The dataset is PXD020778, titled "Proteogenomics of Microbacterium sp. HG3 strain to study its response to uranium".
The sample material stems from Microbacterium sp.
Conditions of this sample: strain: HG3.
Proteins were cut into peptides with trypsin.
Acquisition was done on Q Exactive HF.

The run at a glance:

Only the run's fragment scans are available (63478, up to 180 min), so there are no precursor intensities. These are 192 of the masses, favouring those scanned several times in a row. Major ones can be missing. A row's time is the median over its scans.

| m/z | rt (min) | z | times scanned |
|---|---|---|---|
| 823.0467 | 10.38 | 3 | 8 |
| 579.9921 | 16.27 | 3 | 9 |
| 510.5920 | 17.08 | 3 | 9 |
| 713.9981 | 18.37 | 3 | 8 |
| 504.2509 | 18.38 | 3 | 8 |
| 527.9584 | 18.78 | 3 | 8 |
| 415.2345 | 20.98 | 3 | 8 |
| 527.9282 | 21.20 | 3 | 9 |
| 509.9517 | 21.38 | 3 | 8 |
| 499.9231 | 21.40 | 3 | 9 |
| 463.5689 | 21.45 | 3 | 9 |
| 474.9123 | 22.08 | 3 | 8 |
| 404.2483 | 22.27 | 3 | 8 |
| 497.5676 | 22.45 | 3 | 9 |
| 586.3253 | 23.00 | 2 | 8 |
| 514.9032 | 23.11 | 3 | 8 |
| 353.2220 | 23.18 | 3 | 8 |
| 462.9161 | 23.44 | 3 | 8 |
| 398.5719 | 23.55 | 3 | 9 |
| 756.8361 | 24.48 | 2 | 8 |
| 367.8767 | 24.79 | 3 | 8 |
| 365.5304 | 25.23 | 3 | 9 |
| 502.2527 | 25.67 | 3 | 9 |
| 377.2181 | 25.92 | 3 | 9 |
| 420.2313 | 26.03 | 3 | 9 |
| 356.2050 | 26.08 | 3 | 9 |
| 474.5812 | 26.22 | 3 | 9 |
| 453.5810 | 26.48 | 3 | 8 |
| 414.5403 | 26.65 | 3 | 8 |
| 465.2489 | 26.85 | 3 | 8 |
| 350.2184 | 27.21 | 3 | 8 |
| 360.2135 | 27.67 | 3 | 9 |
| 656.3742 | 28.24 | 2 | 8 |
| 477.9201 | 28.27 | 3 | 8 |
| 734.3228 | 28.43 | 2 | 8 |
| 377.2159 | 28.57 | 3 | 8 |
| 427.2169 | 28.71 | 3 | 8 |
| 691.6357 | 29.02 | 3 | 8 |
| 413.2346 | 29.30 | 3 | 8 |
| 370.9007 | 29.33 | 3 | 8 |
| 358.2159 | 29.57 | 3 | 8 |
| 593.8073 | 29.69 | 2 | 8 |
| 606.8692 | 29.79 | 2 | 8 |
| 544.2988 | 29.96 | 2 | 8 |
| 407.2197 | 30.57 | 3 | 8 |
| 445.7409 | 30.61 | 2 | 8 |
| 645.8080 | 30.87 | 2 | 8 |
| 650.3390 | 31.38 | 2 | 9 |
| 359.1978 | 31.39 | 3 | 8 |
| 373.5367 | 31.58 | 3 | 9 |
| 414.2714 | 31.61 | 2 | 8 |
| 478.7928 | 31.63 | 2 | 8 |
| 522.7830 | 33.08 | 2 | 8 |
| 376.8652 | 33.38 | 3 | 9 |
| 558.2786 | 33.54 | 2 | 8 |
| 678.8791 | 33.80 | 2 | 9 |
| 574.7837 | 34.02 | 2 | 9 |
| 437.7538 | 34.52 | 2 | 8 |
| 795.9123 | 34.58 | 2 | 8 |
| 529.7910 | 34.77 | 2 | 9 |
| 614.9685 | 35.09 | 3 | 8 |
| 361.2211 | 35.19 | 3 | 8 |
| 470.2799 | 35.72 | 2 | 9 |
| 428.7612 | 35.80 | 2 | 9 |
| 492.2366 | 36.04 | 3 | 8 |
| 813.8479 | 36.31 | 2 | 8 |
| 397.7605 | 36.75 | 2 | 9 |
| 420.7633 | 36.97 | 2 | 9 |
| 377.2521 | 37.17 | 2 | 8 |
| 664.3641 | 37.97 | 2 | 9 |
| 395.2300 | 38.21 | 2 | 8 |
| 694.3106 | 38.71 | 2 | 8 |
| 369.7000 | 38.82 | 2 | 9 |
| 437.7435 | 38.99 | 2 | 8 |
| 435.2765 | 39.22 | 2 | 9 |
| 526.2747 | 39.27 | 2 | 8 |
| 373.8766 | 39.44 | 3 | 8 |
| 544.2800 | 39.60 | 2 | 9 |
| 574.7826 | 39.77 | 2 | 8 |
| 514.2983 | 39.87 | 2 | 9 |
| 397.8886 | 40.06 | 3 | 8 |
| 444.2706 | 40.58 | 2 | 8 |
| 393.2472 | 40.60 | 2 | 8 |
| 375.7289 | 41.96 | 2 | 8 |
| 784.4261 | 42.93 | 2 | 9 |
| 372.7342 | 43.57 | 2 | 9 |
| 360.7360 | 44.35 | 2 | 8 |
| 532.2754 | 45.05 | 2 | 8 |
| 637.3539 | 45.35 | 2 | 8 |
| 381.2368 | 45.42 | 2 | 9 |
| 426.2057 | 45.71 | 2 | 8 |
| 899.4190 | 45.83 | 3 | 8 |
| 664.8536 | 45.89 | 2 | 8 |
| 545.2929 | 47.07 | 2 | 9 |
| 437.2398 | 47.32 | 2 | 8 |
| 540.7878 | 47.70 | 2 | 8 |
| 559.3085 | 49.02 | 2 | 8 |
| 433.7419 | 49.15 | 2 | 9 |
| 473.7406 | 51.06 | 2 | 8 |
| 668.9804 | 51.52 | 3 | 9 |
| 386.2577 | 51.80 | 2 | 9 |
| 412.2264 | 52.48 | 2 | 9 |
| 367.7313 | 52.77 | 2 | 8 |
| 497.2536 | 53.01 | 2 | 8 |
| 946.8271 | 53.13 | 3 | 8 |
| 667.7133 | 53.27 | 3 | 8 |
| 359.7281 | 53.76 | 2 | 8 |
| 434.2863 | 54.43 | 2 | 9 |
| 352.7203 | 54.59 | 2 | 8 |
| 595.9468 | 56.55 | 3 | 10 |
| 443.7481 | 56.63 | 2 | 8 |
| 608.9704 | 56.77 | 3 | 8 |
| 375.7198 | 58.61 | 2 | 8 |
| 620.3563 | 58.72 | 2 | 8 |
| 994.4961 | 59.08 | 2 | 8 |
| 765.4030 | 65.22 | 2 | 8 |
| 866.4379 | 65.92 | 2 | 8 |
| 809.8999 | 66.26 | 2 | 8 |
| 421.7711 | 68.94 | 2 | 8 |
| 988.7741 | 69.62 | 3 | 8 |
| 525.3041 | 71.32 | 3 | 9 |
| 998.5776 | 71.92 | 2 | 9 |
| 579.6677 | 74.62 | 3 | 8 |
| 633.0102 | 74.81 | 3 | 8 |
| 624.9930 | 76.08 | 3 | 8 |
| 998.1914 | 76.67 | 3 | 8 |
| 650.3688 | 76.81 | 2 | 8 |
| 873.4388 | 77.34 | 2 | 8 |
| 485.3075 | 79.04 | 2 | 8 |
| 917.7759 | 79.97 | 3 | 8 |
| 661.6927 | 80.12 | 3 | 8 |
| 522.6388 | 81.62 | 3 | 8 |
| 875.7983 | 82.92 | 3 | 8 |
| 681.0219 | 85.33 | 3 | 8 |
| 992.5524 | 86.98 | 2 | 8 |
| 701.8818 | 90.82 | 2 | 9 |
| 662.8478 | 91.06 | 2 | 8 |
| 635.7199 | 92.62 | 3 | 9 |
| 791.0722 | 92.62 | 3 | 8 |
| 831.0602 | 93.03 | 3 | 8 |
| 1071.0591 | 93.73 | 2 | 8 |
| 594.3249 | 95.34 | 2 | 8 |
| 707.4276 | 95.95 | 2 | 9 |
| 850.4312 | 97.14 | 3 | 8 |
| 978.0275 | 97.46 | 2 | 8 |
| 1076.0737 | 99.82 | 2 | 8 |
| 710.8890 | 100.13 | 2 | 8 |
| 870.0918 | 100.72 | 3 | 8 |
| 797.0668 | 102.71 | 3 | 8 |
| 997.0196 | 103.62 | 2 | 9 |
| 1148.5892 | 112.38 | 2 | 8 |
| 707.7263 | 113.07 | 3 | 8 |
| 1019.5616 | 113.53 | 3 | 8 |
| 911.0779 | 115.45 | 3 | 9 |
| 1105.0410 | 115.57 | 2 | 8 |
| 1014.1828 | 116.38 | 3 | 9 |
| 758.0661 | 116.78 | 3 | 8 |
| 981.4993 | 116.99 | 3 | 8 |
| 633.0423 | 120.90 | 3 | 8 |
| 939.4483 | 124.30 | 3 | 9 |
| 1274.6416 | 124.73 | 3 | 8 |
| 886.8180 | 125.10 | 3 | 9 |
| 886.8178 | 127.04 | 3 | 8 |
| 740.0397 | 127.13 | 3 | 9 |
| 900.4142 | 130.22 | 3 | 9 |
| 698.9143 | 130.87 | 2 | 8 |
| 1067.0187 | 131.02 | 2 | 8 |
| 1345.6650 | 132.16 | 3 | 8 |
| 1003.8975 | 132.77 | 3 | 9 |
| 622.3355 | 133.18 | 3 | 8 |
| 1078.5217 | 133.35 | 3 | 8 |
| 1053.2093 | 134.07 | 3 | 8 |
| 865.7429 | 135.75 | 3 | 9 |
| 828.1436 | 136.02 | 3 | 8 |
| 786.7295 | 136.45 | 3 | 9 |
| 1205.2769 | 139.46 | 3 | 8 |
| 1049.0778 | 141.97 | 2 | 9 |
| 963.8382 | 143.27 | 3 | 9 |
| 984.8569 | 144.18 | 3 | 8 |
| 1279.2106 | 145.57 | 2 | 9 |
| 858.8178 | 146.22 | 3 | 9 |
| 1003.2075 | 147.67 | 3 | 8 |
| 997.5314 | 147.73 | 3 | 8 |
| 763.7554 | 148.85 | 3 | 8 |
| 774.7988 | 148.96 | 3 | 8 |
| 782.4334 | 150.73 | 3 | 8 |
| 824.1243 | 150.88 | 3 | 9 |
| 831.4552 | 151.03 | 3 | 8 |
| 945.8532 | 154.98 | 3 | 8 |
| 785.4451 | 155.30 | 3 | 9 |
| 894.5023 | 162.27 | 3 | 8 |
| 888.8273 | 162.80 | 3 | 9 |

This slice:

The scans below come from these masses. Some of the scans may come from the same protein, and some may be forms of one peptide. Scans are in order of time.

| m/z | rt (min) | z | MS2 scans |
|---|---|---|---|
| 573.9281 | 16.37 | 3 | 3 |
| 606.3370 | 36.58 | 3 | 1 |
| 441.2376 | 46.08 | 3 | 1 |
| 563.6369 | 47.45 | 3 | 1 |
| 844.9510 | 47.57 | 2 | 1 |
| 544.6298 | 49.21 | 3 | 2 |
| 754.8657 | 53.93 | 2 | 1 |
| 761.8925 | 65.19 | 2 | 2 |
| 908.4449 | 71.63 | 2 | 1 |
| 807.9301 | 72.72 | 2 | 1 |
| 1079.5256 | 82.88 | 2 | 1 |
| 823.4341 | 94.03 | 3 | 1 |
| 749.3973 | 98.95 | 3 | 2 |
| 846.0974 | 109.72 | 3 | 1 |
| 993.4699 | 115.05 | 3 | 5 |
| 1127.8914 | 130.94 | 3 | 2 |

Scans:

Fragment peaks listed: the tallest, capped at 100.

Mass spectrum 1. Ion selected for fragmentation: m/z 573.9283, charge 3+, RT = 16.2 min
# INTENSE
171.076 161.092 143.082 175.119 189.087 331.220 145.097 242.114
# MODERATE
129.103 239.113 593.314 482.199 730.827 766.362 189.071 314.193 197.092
Proposed sequence: STAGDTHLGGDDFDRR
Reliability: 90%
Peak identities: a2 161.092; b2-H2O 171.076; y1 175.119; b2 189.087; TH internal 239.113; b3-H2O 242.114; y2-NH3 314.193; y2 331.220; y4 593.314; y13++ 730.827

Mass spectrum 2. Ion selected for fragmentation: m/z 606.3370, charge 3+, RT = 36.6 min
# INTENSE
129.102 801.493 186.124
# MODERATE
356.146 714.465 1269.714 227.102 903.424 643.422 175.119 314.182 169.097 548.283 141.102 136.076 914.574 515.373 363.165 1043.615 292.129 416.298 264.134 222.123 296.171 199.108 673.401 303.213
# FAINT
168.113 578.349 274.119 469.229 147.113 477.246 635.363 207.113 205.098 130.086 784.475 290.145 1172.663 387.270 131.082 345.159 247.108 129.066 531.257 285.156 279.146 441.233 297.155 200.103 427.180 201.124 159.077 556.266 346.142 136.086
Proposed sequence: GKQYAPEEISAQVLRK
Reliability: 99%
Peak identities: y1-H2O 129.102; y1-NH3 130.086; SA-CO internal 131.082; immonium Y 136.076; y1 147.113; SA internal 159.077; b2-H2O 168.113; b2-NH3 169.097; b2 186.124; PE-CO internal 199.108; AQ internal 200.103; IS internal 201.124; PE internal 227.102; QY-CO internal 264.134; QY internal 292.129; b3-H2O 296.171; b3-NH3 297.155; y2 303.213; b3 314.182; PEE internal 356.146; QYA internal 363.165; y3 416.298; APEE internal 427.180; PEEI internal 469.229; b4 477.246; b5-NH3 531.257; b5 548.283; y11++ 635.363; y5 643.422; y6 714.465; y7-NH3 784.475; y7 801.493; b8 903.424; y8 914.574; y9 1043.615; y10 1172.663; y11 1269.714

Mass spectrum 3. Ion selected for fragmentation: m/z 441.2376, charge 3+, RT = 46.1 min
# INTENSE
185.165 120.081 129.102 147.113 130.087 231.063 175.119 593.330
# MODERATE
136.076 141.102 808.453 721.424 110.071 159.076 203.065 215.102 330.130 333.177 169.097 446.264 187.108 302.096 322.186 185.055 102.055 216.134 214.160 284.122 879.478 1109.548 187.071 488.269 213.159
Proposed sequence: LVDDASKFLGEK
Reliability: 99%
Peak identities: immonium E 102.055; immonium F 120.081; y1-H2O 129.102; y1-NH3 130.087; y1 147.113; AS internal 159.076; a2 185.165; DA internal 187.071; VD-CO internal 187.108; DD-CO internal 203.065; b2 213.159; VD internal 215.102; SK internal 216.134; DD internal 231.063; DDA internal 302.096; VDD internal 330.130; y3 333.177; y4 446.264; y5 593.330; y6 721.424; y7 808.453; y10 1109.548

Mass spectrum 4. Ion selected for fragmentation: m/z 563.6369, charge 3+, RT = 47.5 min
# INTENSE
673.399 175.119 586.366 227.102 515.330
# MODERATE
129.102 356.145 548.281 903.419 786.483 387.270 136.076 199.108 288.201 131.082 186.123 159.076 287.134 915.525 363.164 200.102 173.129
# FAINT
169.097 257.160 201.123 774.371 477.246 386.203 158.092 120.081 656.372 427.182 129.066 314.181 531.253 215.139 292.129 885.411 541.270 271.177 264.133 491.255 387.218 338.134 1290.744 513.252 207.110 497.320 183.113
Compared with scan 2, the neutral mass is about 128.10 Da lighter. Shared peaks include that scan's b2, b3, b4, b5 and b8. Moved by the same mass: that scan's y2 to 175.119 (y1 here), y3 to 288.201 (y2 here), y5 to 515.330 (y4 here), y6 to 586.366 (y5 here), y7 to 673.399 (y6 here).
Proposed sequence: GKQYAPEEISAQVLR
Reliability: 99%
Peak identities: SA-CO internal 131.082; immonium Y 136.076; y1-NH3 158.092; SA internal 159.076; b2-NH3 169.097; IS-CO internal 173.129; y1 175.119; IS-H2O internal 183.113; b2 186.123; PE-CO internal 199.108; AQ internal 200.102; IS internal 201.123; PE internal 227.102; KQ internal 257.160; QY-CO internal 264.133; y2-NH3 271.177; SAQ internal 287.134; y2 288.201; QY internal 292.129; b3 314.181; PEE-H2O internal 338.134; PEE internal 356.145; QYA internal 363.164; SAQV internal 386.203; y3 387.270; APEE internal 427.182; b4 477.246; y4-H2O 497.320; y4 515.330; b5-NH3 531.253; b5 548.281; y5 586.366; y6-NH3 656.372; y6 673.399; b7 774.371; y7 786.483; b8-H2O 885.411; b8 903.419; y8 915.525

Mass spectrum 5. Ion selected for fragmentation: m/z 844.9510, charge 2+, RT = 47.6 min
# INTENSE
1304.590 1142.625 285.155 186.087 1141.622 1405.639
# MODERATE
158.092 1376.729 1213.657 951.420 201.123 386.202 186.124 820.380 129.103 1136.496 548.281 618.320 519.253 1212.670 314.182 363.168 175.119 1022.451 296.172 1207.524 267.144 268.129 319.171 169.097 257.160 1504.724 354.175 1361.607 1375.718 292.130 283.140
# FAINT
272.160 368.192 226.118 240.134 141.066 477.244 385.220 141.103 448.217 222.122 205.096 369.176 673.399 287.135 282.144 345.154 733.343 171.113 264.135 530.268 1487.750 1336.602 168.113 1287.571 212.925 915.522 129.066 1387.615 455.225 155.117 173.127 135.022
The same neutral mass as scan 4, at another charge and at about the same time. Shared peaks include that scan's b2, b3, b4, b5, y1, y6 and y8.
Proposed sequence: GKQYAPEEISAQVLR
Reliability: 99%
Peak identities: y1-NH3 158.092; b2-H2O 168.113; b2-NH3 169.097; y1 175.119; b2 186.124; b3-H2O 296.172; b3 314.182; b4 477.244; b5-H2O 530.268; b5 548.281; y6 673.399; y8 915.522; y10 1141.622; y12 1375.718
Probably mixed in: NAVTPANAMSDVAESGR [z=2] - b2 186.087; b3 285.155; y3 319.171; b4 386.202; y4 448.217; y5 519.253; y6 618.320; y7 733.343; y8 820.380; y9 951.420; y10 1022.451; y11 1136.496; y13 1304.590; y14 1405.639

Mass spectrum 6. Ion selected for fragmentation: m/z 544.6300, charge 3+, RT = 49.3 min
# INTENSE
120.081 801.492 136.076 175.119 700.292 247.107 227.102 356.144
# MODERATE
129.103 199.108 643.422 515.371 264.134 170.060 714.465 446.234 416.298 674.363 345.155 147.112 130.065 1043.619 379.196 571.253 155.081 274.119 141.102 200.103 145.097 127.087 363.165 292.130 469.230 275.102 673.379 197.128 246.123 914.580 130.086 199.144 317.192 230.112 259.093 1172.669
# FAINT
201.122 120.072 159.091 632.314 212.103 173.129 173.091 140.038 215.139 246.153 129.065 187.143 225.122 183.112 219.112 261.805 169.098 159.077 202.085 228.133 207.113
Against scan 2, this peptide measures about 185.12 Da lighter. Recurring here: that scan's y1, y3, y5, y6, y7, y8, y9 and y10. Moved by the same mass: that scan's b4 to 292.130 (b2 here), b5 to 363.165 (b3 here).
Proposed sequence: QYAPEEISAQVLRK
Reliability: 99%
Peak identities: y1-H2O 129.103; y1-NH3 130.086; immonium Y 136.076; y1 147.112; a2 264.134; b2-H2O 274.119; b2-NH3 275.102; b2 292.130; b3-H2O 345.155; PEE internal 356.144; b3 363.165; y3 416.298; PEEI internal 469.230; y4 515.371; b5-H2O 571.253; y5 643.422; b6-H2O 700.292; y6 714.465; y7 801.492; y8 914.580; y9 1043.619; y10 1172.669

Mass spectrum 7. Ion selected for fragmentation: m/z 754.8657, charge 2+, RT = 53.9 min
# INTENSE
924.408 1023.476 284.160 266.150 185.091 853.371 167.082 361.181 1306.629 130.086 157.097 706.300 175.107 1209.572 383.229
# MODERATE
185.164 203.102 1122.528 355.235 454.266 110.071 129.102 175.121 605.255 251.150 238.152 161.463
Proposed sequence: TTPSVVAFTEDGER
Reliability: 99%
Peak identities: a2 175.107; y1 175.121; b2-H2O 185.091; b2 203.102; PSV-H2O internal 266.150; PSV internal 284.160; y3 361.181; PSVV internal 383.229; PSVVA internal 454.266; y5 605.255; y6 706.300; y7 853.371; y8 924.408; y9 1023.476; y10 1122.528; y11 1209.572; y12 1306.629

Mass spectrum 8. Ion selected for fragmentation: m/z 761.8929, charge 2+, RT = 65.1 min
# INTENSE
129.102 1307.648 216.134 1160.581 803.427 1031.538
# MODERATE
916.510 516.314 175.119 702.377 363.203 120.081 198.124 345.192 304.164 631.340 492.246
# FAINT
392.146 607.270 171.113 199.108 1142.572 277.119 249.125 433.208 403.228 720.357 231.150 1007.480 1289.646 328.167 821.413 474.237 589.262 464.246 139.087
Proposed sequence: SKFEDLTADLVER
Reliability: 99%
Peak identities: immonium F 120.081; y1 175.119; b2-H2O 198.124; b2-NH3 199.108; b2 216.134; FE-CO internal 249.125; FE internal 277.119; y2 304.164; b3-H2O 345.192; b3 363.203; FED internal 392.146; y3 403.228; b4-H2O 474.237; b4 492.246; y4 516.314; b5-H2O 589.262; b5 607.270; y5 631.340; y6 702.377; b6 720.357; y7 803.427; y8 916.510; y9 1031.538; y10-H2O 1142.572; y10 1160.581; y11-H2O 1289.646; y11 1307.648

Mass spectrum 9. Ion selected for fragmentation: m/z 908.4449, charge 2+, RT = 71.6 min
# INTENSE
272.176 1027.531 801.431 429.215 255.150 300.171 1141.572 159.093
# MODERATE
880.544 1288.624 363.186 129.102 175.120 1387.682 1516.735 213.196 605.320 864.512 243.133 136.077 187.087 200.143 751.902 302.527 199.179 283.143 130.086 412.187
Proposed sequence: WIEVM(ox)NPEPVELTDK
Reliability: 99%
Peak identities: y1-H2O 129.102; y1-NH3 130.086; immonium W 159.093; IE internal 243.133; a2 272.176; b2 300.171; y3 363.186; b3 429.215; y5 605.320; y7 801.431; y9 1027.531; y10 1141.572; y11 1288.624; y12 1387.682; y13 1516.735

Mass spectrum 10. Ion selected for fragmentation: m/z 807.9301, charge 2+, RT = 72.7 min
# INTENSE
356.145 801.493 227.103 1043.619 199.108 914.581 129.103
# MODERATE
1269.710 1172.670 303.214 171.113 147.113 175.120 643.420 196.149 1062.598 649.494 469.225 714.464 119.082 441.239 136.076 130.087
Against scan 6, this peptide measures about 17.02 Da lighter. The peaks in common include that scan's y1, y5, y6, y7, y8, y9 and y10.
Proposed sequence: (pyro)-QYAPEEISAQVLRK
Reliability: 99%
Peak identities: y1-H2O 129.103; y1-NH3 130.087; immonium Y 136.076; y1 147.113; PE-CO internal 199.108; PE internal 227.103; y2 303.214; PEE internal 356.145; PEEI internal 469.225; y5 643.420; y6 714.464; y7 801.493; y8 914.581; y9 1043.619; y10 1172.670; y11 1269.710

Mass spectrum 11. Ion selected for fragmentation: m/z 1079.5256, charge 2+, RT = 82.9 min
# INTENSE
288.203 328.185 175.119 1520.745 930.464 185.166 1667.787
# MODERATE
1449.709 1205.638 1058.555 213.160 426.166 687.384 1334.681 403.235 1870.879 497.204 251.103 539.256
Proposed sequence: LVDYFADEFKNENGIDLR
Reliability: 99%
Peak identities: y1 175.119; a2 185.166; b2 213.160; y2 288.203; b3 328.185; y3 403.235; DYF internal 426.166; DYFA internal 497.204; y6 687.384; y8 930.464; y9 1058.555; y10 1205.638; y11 1334.681; y12 1449.709; y13 1520.745; y14 1667.787; b16 1870.879

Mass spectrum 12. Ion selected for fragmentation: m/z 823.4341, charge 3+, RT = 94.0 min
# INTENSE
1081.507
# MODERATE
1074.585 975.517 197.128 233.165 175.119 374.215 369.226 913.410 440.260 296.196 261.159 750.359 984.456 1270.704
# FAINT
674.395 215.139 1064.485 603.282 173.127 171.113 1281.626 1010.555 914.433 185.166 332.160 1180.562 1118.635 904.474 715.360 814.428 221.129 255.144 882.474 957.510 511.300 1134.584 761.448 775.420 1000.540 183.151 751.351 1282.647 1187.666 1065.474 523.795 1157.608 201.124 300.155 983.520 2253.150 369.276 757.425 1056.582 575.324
Proposed sequence: FLGEKVTEAVITVPAYFNDAQR
Reliability: 99%
Peak identities: LG internal 171.113; VT-CO internal 173.127; y1 175.119; VP internal 197.128; VT internal 201.124; IT internal 215.139; a2 233.165; b2 261.159; LGE internal 300.155; PAY internal 332.160; y3 374.215; b5 575.324; y5 603.282; b6 674.395; y6 750.359; b7-H2O 757.425; b8 904.474; y7 913.410; b9-H2O 957.510; b9 975.517; y8 984.456; b10-H2O 1056.582; y9-NH3 1064.485; b10 1074.585; y9 1081.507; y10 1180.562; b11 1187.666; b12-H2O 1270.704; y11 1281.626

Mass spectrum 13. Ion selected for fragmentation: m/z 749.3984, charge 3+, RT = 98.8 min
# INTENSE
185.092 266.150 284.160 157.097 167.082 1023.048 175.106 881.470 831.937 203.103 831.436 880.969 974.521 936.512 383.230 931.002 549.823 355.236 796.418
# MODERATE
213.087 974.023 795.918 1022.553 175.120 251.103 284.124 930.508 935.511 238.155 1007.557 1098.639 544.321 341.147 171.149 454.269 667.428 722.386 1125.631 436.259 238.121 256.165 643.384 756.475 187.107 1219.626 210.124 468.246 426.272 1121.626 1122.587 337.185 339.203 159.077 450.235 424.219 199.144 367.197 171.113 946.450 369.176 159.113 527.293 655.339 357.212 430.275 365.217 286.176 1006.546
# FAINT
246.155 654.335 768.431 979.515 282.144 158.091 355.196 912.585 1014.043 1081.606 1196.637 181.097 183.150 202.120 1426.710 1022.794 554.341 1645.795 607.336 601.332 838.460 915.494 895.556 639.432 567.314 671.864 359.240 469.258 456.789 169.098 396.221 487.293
Compared with scan 7, this peptide measures about 737.46 Da heavier. The peaks in common include that scan's b2 and y1. Shifted by that mass: that scan's y3 to 1098.639 (y10 here).
Proposed sequence: TTPSVVAFTEDGERLVGQLAR
Reliability: 99%
Peak identities: y1-NH3 158.091; a2 175.106; y1 175.120; b2-H2O 185.092; b2 203.103; y2 246.155; PSV-H2O internal 266.150; b3-H2O 282.144; PSV internal 284.160; SVV internal 286.176; SVVA internal 357.212; y3 359.240; b4-H2O 369.176; PSVV internal 383.230; PSVVA internal 454.269; y8++ 456.789; b5-H2O 468.246; y4 487.293; y5-NH3 527.293; y5 544.321; y10++ 549.823; b6-H2O 567.314; PSVVAF internal 601.332; y11++ 607.336; y6 643.384; y12++ 671.864; y13++ 722.386; y7 756.475; y14++ 795.918; y14++ 13C 796.418; y15++ 831.436; y15++ 13C 831.937; y16++ 880.969; y16++ 13C 881.470; y8-NH3 895.556; y8 912.585; y17++ 930.508; y17++ 13C 931.002; y18++ 974.023; y18++ 13C 974.521; y19-NH3++ 1014.043; y19++ 1022.553; y10-NH3 1081.606; y10 1098.639; y11-NH3 1196.637; y13-NH3 1426.710
Probably mixed in: RGALGVLPQDLPLQELDAAIR [z=3] - y4 430.275; b6 554.341; b7 667.428; y8 915.494; y10 1125.631

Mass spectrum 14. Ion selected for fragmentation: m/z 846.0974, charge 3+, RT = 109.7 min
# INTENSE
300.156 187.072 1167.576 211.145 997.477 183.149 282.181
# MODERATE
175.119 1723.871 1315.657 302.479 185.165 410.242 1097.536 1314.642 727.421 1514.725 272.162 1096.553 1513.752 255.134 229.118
Proposed sequence: DALVEDGIPLAQFAVDDLAAEHAR
Reliability: 90%
Peak identities: y1 175.119; IP-CO internal 183.149; b2 187.072; IP internal 211.145; VE internal 229.118; a3 272.162; PLA internal 282.181; b3 300.156; PLAQ internal 410.242; y9 997.477; y10 1096.553; y11 1167.576; y12 1314.642; y14 1513.752; y16 1723.871

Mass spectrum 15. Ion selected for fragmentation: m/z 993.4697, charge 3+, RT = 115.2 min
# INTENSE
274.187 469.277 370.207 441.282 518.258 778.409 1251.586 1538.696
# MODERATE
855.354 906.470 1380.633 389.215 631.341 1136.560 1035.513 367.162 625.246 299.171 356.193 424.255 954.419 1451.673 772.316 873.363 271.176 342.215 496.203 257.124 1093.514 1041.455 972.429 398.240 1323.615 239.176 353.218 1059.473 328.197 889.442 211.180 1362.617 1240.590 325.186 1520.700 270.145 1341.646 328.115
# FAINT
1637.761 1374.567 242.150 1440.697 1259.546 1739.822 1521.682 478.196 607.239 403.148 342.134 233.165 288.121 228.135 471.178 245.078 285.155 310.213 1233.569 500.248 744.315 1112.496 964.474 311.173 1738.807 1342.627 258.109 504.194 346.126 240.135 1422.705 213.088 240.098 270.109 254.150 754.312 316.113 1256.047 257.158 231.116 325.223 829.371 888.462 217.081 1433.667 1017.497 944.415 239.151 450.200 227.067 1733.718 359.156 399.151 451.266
Proposed sequence: AVAGGLPGPDEEFTVSAEDTEQFIEDVR
Reliability: 99%
Peak identities: PD internal 213.088; DT internal 217.081; DE-H2O internal 227.067; VAG internal 228.135; EQ-H2O internal 240.098; b3 242.150; DE internal 245.078; y2-NH3 257.158; EQ internal 258.109; GPD internal 270.109; a4 271.176; y2 274.187; VAGG internal 285.155; SAE internal 288.121; b4 299.171; AED internal 316.113; GGLP internal 325.186; EDT-H2O internal 328.115; a5 328.197; EDT internal 346.126; b5 356.193; TEQ internal 359.156; PGPD internal 367.162; y3 389.215; GPDE internal 399.151; SAED internal 403.148; a6 441.282; b6-H2O 451.266; b6 469.277; PGPDE internal 496.203; y4-H2O 500.248; y4 518.258; PGPDEE internal 625.246; y5 631.341; y6 778.409; y7-H2O 888.462; y7-NH3 889.442; y7 906.470; b11 964.474; y8-H2O 1017.497; y8 1035.513; b12 1093.514; y9 1136.560; y10-H2O 1233.569; b13 1240.590; y10 1251.586; b14-H2O 1323.615; y11-H2O 1362.617; y11 1380.633; y12-H2O 1433.667; b15 1440.697; y12 1451.673; y13-H2O 1520.700; y13-NH3 1521.682; y13 1538.696; y14 1637.761; y15 1738.807; y15 13C 1739.822

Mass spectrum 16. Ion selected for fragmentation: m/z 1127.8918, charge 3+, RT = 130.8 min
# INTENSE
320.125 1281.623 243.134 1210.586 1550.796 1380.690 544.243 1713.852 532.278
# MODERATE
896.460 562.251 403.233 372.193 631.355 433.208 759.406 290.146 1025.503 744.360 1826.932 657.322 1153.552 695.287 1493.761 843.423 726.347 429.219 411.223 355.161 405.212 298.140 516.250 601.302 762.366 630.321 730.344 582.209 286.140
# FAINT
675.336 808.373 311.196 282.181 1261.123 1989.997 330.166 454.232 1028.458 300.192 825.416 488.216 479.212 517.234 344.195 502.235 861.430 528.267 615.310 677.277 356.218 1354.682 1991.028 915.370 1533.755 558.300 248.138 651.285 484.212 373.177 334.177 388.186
Proposed sequence: ELFGDLSVLDTSDYLYGLVAGQEHQVEIDR
Reliability: 99%
Peak identities: b2 243.134; LSV-H2O internal 282.181; GDL internal 286.140; y2 290.146; LSV internal 300.192; FGD internal 320.125; LDT internal 330.166; LYG internal 334.177; b3-H2O 372.193; y3 403.233; b4-H2O 429.219; LFGD internal 433.208; SDYL internal 479.212; y4 532.278; b5-H2O 544.243; b5 562.251; b6-H2O 657.322; b6 675.336; b7-H2O 744.360; y6 759.406; b7 762.366; b8-H2O 843.423; b8 861.430; y7 896.460; y8 1025.503; y9 1153.552; y10 1210.586; y22++ 1261.123; y11 1281.623; y12 1380.690; y13 1493.761; y14-NH3 1533.755; y14 1550.796; y15 1713.852; y16 1826.932; y17 1989.997

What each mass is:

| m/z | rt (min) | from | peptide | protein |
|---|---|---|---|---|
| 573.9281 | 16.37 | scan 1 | STAGDTHLGGDDFDRR | Chaperone protein DnaK (A0A4Y4B509) |
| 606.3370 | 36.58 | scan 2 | GKQYAPEEISAQVLRK | Chaperone protein DnaK (A0A4Y4B509) |
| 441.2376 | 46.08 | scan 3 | LVDDASKFLGEK | Chaperone protein DnaK (A0A4Y4B509) |
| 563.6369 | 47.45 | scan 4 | GKQYAPEEISAQVLR | Chaperone protein DnaK (A0A4Y4B509) |
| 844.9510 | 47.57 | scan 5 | GKQYAPEEISAQVLR | Chaperone protein DnaK (A0A4Y4B509) |
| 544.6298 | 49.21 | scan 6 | QYAPEEISAQVLRK | Chaperone protein DnaK (A0A4Y4B509) |
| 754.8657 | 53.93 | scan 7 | TTPSVVAFTEDGER | Chaperone protein DnaK (A0A4Y4B509) |
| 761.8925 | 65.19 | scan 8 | SKFEDLTADLVER | Chaperone protein DnaK (A0A4Y4B509) |
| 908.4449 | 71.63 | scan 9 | WIEVM(ox)NPEPVELTDK | - |
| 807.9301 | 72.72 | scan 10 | (pyro)-QYAPEEISAQVLRK | Chaperone protein DnaK (A0A4Y4B509) |
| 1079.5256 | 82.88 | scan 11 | LVDYFADEFKNENGIDLR | Chaperone protein DnaK (A0A4Y4B509) |
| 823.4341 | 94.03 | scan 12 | FLGEKVTEAVITVPAYFNDAQR | Chaperone protein DnaK (A0A4Y4B509) |
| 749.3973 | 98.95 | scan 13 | TTPSVVAFTEDGERLVGQLAR | Chaperone protein DnaK (A0A4Y4B509) |
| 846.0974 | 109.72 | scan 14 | DALVEDGIPLAQFAVDDLAAEHAR | - |
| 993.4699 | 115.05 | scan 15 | AVAGGLPGPDEEFTVSAEDTEQFIEDVR | - |
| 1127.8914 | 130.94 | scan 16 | ELFGDLSVLDTSDYLYGLVAGQEHQVEIDR | - |

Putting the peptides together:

- Scans 1, 2, 3, 4, 5, 6, 7, 8, 10, 11, 12 and 13: 10 peptides of Chaperone protein DnaK (dnaK_1, A0A4Y4B509, Microbacterium maritypicum). These scans cover residues 35-55, 105-149, 213-246 and 296-308 of its 621 residues.